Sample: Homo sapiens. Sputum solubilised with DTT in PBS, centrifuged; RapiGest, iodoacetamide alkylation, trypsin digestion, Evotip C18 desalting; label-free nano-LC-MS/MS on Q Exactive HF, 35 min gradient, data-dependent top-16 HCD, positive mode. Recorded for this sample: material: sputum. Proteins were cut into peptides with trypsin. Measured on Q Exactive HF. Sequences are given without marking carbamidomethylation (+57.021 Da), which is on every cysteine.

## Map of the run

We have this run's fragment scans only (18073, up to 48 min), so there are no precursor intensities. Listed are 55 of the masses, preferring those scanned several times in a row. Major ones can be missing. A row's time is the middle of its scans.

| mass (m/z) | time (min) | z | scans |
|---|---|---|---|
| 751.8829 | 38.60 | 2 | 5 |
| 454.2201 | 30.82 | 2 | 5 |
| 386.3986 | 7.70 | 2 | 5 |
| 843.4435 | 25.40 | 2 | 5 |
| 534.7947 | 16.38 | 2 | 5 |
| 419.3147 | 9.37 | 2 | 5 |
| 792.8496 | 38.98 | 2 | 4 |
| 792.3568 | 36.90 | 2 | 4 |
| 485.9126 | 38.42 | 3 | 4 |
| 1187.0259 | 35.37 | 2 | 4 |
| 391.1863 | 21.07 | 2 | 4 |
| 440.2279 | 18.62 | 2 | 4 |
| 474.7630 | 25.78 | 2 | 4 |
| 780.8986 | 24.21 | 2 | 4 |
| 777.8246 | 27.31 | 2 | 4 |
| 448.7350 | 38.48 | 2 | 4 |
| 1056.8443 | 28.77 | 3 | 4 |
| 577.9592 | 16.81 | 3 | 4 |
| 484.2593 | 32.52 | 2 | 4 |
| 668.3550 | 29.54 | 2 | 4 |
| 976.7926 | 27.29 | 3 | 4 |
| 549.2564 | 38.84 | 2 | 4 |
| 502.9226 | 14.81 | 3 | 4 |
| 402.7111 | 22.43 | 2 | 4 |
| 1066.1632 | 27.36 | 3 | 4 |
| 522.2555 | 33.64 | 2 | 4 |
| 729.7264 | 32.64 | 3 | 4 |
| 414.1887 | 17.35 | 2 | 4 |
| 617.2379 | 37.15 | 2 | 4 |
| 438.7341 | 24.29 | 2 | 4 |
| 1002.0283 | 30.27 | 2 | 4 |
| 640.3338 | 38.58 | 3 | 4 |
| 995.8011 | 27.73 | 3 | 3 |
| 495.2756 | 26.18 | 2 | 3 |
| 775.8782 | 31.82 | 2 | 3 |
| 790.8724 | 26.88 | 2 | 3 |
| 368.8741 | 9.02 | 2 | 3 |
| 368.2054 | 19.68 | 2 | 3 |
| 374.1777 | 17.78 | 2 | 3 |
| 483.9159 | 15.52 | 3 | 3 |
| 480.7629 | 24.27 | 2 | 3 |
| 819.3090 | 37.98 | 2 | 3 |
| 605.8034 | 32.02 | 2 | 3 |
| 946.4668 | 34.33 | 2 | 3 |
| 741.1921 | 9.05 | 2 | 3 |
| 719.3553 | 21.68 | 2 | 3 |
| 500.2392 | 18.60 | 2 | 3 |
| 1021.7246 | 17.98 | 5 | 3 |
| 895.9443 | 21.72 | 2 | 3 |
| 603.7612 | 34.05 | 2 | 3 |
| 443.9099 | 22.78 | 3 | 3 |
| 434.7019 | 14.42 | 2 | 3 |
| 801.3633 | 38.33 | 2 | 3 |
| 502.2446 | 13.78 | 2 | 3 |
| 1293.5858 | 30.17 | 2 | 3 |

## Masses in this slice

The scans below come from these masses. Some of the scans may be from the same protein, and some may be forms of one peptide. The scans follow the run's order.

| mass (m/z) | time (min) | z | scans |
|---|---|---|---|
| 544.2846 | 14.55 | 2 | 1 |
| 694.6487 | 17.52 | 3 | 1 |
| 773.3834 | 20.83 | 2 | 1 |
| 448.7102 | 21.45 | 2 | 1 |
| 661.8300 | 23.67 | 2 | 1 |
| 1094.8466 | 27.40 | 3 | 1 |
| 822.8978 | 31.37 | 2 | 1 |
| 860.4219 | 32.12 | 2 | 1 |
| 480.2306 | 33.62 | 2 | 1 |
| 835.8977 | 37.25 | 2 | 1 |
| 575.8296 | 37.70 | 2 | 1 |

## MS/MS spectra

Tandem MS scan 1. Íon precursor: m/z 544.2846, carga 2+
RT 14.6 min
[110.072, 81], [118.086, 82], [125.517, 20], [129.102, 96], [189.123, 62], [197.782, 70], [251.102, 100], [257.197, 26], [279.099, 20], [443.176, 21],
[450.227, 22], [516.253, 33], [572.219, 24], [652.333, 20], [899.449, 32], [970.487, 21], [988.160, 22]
Explained peaks:
y1: 118.09
y2: 189.12
b2: 257.20
internal PSEE: 443.18
b8^2+: 450.23
internal PSEEE: 572.22
b8: 899.45
b9: 970.49
Ranked matches:
- KKPSEEEAAV, 80%
From: Cytochrome b-245 light chain (CYBA, P13498), if the peptide is right

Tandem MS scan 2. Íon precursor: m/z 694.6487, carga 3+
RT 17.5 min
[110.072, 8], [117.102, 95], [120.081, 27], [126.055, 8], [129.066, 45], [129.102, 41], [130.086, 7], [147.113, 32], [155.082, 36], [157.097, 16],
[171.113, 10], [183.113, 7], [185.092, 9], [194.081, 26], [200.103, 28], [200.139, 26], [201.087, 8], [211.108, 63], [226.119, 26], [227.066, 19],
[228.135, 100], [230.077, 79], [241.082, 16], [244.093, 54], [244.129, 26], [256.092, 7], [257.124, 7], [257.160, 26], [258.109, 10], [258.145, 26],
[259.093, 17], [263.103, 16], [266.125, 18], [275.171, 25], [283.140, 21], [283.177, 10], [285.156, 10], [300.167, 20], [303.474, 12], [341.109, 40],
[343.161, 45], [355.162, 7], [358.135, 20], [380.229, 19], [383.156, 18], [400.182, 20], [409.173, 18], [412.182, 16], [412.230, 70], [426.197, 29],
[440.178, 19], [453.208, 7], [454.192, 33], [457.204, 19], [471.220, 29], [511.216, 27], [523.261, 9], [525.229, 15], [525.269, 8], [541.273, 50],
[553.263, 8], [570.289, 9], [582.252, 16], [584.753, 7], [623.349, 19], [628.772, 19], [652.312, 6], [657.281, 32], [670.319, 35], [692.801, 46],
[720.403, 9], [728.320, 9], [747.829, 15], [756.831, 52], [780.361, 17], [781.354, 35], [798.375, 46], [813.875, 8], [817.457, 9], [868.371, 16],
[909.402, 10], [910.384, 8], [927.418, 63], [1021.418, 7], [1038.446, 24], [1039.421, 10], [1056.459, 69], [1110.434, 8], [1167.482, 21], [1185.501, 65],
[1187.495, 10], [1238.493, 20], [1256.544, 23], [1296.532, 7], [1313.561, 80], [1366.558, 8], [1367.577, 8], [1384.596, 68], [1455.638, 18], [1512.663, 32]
Explained peaks:
Imm-H: 110.07
internal GA: 129.07
y1-H2O: 129.10
y1-NH3: 130.09
y1: 147.11
internal LG: 171.11
internal GAA: 200.10
a2: 200.14
internal AE: 201.09
b2-NH3: 211.11
b2: 228.14
internal DN: 230.08
internal EE-H2O: 241.08
internal QD: 244.09
internal GAAG: 257.12
y2-H2O: 257.16
internal EQ: 258.11
y2-NH3: 258.15
internal EE: 259.09
internal HQ: 266.13
y2: 275.17
internal NLG: 285.16
b3: 343.16
internal QDN: 358.14
internal DNLG: 400.18
y3: 412.23
b4-NH3: 440.18
b4: 457.20
internal QDNL: 471.22
y4-H2O: 523.26
y4: 541.27
b5-NH3: 553.26
b5: 570.29
y10^2+: 628.77
y11^2+: 657.28
y5: 670.32
y12^2+: 692.80
y13^2+: 728.32
y14-H2O^2+: 747.83
y14^2+: 756.83
y6-H2O: 780.36
y6-NH3: 781.35
y6: 798.38
y7-H2O: 909.40
y7-NH3: 910.38
y7: 927.42
y8-H2O: 1038.45
y8: 1056.46
y9-H2O: 1167.48
y9: 1185.50
y10: 1256.54
y11-NH3: 1296.53
y11: 1313.56
y12-NH3: 1367.58
y12: 1384.60
y13: 1455.64
y14: 1512.66
Ranked matches:
- VQDNLGAAGAEEEQEEHQK, 99%
From: Lymphocyte-specific protein 1 (LSP1, P33241)

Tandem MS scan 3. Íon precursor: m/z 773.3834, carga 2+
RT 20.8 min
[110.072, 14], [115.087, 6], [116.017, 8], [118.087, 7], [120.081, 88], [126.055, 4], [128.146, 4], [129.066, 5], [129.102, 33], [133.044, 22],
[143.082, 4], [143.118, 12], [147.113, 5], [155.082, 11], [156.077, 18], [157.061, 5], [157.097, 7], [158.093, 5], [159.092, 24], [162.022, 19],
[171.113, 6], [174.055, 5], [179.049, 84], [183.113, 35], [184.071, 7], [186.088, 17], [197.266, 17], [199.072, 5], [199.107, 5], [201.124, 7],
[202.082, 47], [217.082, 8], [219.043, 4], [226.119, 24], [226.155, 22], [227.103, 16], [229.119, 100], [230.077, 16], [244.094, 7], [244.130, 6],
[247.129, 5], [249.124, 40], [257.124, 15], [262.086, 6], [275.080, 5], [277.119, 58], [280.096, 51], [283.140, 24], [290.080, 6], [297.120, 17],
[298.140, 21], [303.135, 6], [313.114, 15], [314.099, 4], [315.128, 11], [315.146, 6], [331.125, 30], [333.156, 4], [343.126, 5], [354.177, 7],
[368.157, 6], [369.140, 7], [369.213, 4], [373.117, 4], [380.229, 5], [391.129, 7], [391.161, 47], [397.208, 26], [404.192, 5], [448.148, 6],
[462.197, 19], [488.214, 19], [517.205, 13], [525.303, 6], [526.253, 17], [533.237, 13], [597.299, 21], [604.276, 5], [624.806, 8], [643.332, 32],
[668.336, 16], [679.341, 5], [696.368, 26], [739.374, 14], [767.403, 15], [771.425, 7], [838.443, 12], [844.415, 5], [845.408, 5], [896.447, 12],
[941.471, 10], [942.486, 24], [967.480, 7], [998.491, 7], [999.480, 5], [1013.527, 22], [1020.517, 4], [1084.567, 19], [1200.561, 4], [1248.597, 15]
Explained peaks:
y1: 118.09
Imm-F: 120.08
y2-H2O: 229.12
y2: 247.13
a2: 249.12
internal NAA: 257.12
b2: 277.12
internal ENA-H2O: 297.12
internal PEA: 298.14
internal ENA: 315.13
b3: 391.16
internal PEAV: 397.21
b4: 462.20
internal PEAVE: 526.25
b5: 533.24
b6: 604.28
y6: 643.33
y7: 771.43
y9: 942.49
y10: 1013.53
y11: 1084.57
b12: 1200.56
Ranked matches:
- FENAAAGNKPEAVEV, 99%
From: Actin-related protein 2/3 complex subunit 2 (ARPC2, O15144)

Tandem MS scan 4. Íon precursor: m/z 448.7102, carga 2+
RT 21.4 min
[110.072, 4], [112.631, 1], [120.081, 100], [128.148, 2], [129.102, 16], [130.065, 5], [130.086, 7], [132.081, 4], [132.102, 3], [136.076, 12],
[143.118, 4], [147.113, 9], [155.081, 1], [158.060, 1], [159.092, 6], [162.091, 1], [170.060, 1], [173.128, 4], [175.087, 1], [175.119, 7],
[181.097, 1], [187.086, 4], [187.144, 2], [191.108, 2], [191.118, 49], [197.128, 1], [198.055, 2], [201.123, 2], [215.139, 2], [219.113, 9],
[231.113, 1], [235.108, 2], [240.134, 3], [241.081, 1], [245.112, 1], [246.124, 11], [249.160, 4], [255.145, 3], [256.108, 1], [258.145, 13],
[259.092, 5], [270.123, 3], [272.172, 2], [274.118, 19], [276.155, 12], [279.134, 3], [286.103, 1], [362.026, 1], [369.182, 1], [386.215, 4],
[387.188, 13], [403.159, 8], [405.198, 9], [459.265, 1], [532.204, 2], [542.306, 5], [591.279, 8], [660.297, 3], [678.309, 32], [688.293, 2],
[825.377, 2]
Explained peaks:
Imm-F: 120.08
y1-H2O: 129.10
y1-NH3: 130.09
y1: 147.11
Imm-W: 159.09
a2: 191.12
b2: 219.11
internal FS: 235.11
internal EE-H2O: 241.08
internal SW-CO: 246.12
internal SW-H2O: 256.11
y2-H2O: 258.15
internal EE: 259.09
internal SW: 274.12
y2: 276.16
y3-H2O: 387.19
internal SWE: 403.16
y3: 405.20
internal SWEE: 532.20
y4: 591.28
y5-H2O: 660.30
y5: 678.31
y6: 825.38
Ranked matches:
- AFSWEEK, 99%
From: Hemopexin (HPX, P02790)

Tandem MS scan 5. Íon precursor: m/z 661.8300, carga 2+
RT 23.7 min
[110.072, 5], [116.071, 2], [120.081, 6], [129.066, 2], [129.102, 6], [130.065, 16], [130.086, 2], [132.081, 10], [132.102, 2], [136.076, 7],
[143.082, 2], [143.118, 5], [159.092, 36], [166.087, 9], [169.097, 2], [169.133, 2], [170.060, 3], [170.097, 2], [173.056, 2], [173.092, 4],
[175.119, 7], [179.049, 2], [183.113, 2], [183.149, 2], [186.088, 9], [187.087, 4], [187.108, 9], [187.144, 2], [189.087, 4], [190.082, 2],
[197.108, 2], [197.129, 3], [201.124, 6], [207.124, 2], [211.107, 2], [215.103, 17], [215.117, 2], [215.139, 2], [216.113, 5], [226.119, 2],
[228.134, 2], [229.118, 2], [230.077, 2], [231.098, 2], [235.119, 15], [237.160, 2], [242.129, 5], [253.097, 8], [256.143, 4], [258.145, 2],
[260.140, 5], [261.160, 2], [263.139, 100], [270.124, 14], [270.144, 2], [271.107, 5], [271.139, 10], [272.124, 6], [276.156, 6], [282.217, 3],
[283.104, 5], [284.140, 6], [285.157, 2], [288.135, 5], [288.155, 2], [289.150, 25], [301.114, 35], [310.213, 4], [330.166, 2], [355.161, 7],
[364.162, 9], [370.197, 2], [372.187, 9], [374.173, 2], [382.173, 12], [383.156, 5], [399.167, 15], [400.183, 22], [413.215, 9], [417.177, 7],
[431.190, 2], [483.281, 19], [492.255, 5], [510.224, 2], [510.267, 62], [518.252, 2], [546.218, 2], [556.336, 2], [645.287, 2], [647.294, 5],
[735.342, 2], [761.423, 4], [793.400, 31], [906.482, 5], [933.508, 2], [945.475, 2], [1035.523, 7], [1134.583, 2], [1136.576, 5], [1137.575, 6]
Explained peaks:
Imm-H: 110.07
y1-H2O: 129.10
y1-NH3: 130.09
Imm-W: 159.09
y2-H2O: 258.15
a2: 260.14
b2-H2O: 270.12
y2: 276.16
b2: 288.14
internal PHE: 364.16
b3-H2O: 399.17
y3: 413.22
b3: 417.18
y4-H2O: 492.26
y4: 510.27
internal PWPH: 518.25
internal PWPHE: 647.29
y6: 793.40
y7: 906.48
y8: 1035.52
y9: 1136.58
y9 isotope: 1137.58
Ranked matches:
- WTELPWPHEK, 99%
From: Hemopexin (HPX, P02790)

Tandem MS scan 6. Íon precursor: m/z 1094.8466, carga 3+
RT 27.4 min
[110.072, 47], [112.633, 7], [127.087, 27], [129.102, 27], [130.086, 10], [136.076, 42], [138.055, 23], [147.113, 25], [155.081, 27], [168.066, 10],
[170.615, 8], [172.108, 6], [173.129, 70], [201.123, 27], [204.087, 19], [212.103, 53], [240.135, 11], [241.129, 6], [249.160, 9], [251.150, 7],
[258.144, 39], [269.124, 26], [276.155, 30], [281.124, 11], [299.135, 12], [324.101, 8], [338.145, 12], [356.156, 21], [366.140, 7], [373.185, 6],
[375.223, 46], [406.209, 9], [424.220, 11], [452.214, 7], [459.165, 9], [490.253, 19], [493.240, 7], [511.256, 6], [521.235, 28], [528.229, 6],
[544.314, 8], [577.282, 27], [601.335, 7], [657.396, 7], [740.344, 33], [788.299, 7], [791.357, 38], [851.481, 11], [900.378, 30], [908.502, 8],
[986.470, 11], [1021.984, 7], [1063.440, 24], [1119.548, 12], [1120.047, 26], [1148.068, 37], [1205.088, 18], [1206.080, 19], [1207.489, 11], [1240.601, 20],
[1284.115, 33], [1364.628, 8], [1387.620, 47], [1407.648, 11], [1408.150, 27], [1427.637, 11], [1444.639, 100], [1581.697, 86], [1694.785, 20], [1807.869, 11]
Explained peaks:
Imm-H: 110.07
internal GP-CO: 127.09
y1-H2O: 129.10
y1-NH3: 130.09
Imm-Y: 136.08
y1: 147.11
internal GP: 155.08
a2: 173.13
b2: 201.12
internal PN: 212.10
b3-H2O: 240.14
internal IH: 251.15
b3: 258.14
internal GPN: 269.12
y2: 276.16
internal PNS-H2O: 281.12
internal PNS: 299.14
internal YC: 324.10
internal GPNS: 356.16
y3: 375.22
b5-NH3: 452.21
internal PNSC: 459.17
y4: 490.25
internal PGLYL: 544.31
y5: 577.28
internal PGLYLI: 657.40
y6: 740.34
y13^2+: 791.36
y7: 900.38
y8: 1063.44
y19^2+: 1119.55
y19^2+ isotope: 1120.05
y20^2+: 1148.07
y21^2+: 1205.09
y22^2+: 1240.60
y23^2+: 1284.12
y11: 1387.62
y25^2+: 1407.65
y25^2+ isotope: 1408.15
y12: 1444.64
y13: 1581.70
y14: 1694.79
y15: 1807.87
Ranked matches:
- SLGPNSCSANGPGLYLIHGPNLYCYSDVEK, 99%
From: Hemopexin (HPX, P02790)

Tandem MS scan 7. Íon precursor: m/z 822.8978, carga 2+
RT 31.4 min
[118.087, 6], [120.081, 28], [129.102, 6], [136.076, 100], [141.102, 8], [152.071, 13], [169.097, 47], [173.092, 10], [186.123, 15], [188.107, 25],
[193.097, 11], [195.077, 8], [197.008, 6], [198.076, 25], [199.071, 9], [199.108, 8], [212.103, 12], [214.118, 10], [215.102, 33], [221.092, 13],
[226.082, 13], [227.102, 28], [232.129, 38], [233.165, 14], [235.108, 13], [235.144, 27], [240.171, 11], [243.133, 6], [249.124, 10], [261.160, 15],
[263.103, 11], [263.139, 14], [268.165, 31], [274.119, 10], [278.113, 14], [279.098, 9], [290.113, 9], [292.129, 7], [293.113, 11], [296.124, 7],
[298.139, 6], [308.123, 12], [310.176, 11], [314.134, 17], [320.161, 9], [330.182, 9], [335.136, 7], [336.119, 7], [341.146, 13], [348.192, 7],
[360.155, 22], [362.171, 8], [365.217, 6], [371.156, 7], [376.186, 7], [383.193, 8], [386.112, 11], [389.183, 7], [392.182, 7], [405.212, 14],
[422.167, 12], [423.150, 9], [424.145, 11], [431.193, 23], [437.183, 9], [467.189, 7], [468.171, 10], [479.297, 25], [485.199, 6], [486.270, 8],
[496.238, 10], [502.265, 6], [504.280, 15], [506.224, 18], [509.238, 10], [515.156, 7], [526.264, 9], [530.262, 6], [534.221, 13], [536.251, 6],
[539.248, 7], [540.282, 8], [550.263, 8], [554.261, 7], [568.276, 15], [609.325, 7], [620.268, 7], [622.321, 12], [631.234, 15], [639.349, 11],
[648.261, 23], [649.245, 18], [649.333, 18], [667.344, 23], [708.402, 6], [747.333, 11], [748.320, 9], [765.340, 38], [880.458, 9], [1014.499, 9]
Explained peaks:
y1: 118.09
Imm-F: 120.08
Imm-Y: 136.08
y2-H2O: 214.12
y2-NH3: 215.10
y2: 232.13
a2: 235.14
b2: 263.14
internal GSF-H2O: 274.12
internal YGS-H2O: 290.11
internal GSF: 292.13
internal PES-H2O: 296.12
internal YGS: 308.12
internal PES: 314.13
b3: 320.16
internal SFL-H2O: 330.18
internal GYN: 335.14
internal NPE: 341.15
internal SFL: 348.19
internal PESG: 371.16
b4-H2O: 389.18
internal GSFL: 405.21
internal SGYN: 422.17
a5: 526.26
internal PESGY: 534.22
b5-H2O: 536.25
y5: 539.25
b5: 554.26
a6: 639.35
internal PESGYN: 648.26
b6-H2O: 649.33
b6: 667.34
y7-H2O: 747.33
y7-NH3: 748.32
y7: 765.34
b8: 880.46
Ranked matches:
- VYGSFLVNPESGYNV, 99%
From: Actin-related protein 2/3 complex subunit 2 (ARPC2, O15144)

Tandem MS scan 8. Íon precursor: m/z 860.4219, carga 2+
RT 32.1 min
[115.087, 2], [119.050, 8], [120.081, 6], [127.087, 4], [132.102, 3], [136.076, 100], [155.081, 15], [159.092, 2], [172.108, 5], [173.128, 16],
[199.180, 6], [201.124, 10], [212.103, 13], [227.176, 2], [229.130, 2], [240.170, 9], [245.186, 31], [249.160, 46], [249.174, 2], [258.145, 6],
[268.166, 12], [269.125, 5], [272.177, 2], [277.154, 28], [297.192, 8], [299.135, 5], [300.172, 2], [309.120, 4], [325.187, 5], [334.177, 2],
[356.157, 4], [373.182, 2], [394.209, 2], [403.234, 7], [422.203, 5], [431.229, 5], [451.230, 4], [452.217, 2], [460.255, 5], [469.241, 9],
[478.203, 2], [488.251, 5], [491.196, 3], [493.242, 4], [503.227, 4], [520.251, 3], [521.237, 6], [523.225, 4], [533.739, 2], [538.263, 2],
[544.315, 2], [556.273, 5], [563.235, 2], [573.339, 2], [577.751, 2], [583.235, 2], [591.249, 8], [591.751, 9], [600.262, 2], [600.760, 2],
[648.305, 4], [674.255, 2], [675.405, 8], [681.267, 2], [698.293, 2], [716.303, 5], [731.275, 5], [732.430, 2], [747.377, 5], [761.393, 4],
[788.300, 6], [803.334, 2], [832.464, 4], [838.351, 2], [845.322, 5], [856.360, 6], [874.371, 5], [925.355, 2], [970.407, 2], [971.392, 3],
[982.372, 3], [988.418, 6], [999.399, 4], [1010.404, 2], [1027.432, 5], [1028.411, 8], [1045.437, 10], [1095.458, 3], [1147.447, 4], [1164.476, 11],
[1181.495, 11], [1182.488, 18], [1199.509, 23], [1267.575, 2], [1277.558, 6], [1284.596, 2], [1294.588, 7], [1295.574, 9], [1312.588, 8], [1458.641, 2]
Against scan 6, the neutral mass is about 1562.69 Da lighter. Recurring here: that scan's b2 and b3. Shifted by that mass: that scan's y15 to 245.19 (y2 here).
Explained peaks:
internal GP-CO: 127.09
y1: 132.10
Imm-Y: 136.08
internal GP: 155.08
a2: 173.13
b2: 201.12
internal PN: 212.10
y2-H2O: 227.18
y2: 245.19
internal LY-CO: 249.16
b3: 258.15
internal LGP: 268.17
internal GPN: 269.13
internal LY: 277.15
internal PNS: 299.14
internal GPGL: 325.19
internal GLY: 334.18
internal GPNS: 356.16
internal PGLY: 431.23
b5-H2O: 451.23
b5-NH3: 452.22
b5: 469.24
b6-H2O: 538.26
internal PGLYL: 544.32
b6: 556.27
y6: 675.41
b7-H2O: 698.29
b7: 716.30
y7: 732.43
b8: 803.33
b9-H2O: 856.36
b9: 874.37
b10-H2O: 970.41
b10-NH3: 971.39
b10: 988.42
b11-H2O: 1027.43
b11-NH3: 1028.41
b11: 1045.44
b13-H2O: 1181.50
b13-NH3: 1182.49
b13: 1199.51
a14: 1284.60
b14-H2O: 1294.59
b14-NH3: 1295.57
b14: 1312.59
b15-NH3: 1458.64
Ranked matches:
- SLGPNSCSANGPGLYLI, 99%
From: Hemopexin (HPX, P02790)

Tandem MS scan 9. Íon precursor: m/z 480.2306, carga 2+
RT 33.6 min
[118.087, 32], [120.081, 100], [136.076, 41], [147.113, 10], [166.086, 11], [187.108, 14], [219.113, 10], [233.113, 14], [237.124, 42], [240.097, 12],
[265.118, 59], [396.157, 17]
Explained peaks:
y1: 118.09
Imm-F: 120.08
Imm-Y: 136.08
internal AF: 219.11
y2: 233.11
a2: 237.12
b2: 265.12
b3: 396.16
Ranked matches:
- TYMLAFDV, 98%
From: Alpha-1-acid glycoprotein 1 (ORM1, P02763)

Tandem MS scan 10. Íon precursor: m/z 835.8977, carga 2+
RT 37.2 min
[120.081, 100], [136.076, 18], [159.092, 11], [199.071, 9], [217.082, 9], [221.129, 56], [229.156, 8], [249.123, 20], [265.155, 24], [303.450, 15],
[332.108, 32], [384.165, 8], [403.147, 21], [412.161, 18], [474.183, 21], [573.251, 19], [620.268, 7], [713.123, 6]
Explained peaks:
Imm-F: 120.08
Imm-Y: 136.08
b2-H2O: 199.07
b2: 217.08
internal TF-CO: 221.13
internal TF: 249.12
y2: 265.16
b3: 332.11
b4: 403.15
b5: 474.18
b6: 573.25
Ranked matches:
- DTDAAVGDNIGYITFV, 90%
From: Actin-related protein 2/3 complex subunit 2 (ARPC2, O15144)

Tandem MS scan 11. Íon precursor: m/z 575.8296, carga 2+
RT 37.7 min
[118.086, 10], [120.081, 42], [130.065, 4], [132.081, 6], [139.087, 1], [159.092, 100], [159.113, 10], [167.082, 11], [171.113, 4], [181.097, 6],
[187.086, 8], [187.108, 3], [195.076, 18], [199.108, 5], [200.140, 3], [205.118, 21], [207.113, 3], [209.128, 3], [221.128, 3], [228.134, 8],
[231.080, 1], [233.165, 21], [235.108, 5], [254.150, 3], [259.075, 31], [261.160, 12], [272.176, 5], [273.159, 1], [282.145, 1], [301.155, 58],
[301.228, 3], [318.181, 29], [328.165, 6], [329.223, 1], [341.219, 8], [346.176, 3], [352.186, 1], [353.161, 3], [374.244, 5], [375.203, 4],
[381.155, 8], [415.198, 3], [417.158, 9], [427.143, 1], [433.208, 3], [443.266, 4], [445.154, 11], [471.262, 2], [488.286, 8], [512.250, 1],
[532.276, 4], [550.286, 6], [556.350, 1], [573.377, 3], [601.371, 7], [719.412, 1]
Explained peaks:
y1: 118.09
Imm-F: 120.08
y2-H2O: 187.11
y2: 205.12
a2: 233.17
b2: 261.16
internal PTF-H2O: 328.17
internal ILN: 341.22
internal PTF: 346.18
y3: 352.19
b3: 374.24
internal PTFS: 433.21
b4-NH3: 471.26
b4: 488.29
y5-H2O: 532.28
y5: 550.29
a5: 573.38
b5: 601.37
Ranked matches:
- FILNLPTFSV, 99%
From: Proteasome subunit beta type-2 (PSMB2, P49721)

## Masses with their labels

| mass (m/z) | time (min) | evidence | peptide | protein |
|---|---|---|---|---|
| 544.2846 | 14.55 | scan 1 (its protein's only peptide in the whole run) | KKPSEEEAAV (uncertain) | CYBA, if the peptide is right (rests on one peptide) |
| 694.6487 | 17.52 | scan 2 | VQDNLGAAGAEEEQEEHQK | LSP1 |
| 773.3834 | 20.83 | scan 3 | FENAAAGNKPEAVEV | ARPC2 |
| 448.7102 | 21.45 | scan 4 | AFSWEEK | HPX |
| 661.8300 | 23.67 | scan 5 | WTELPWPHEK | HPX |
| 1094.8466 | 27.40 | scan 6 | SLGPNSCSANGPGLYLIHGPNLYCYSDVEK | HPX |
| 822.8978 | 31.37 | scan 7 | VYGSFLVNPESGYNV | ARPC2 |
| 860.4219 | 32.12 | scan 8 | SLGPNSCSANGPGLYLI | HPX |
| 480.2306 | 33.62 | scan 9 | TYMLAFDV | ORM1 |
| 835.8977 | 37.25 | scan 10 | DTDAAVGDNIGYITFV | ARPC2 |
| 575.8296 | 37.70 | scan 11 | FILNLPTFSV | PSMB2 |

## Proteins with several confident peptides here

- Scans 3, 7 and 10: 3 peptides of Actin-related protein 2/3 complex subunit 2 (ARPC2, O15144). These scans cover residues 19-33, 79-93 and 211-226 of its 300 residues.
- Scans 4, 5, 6 and 8: 4 peptides of Hemopexin (HPX, P02790). These scans cover residues 311-317, 393-402 and 412-441 of its 462 residues.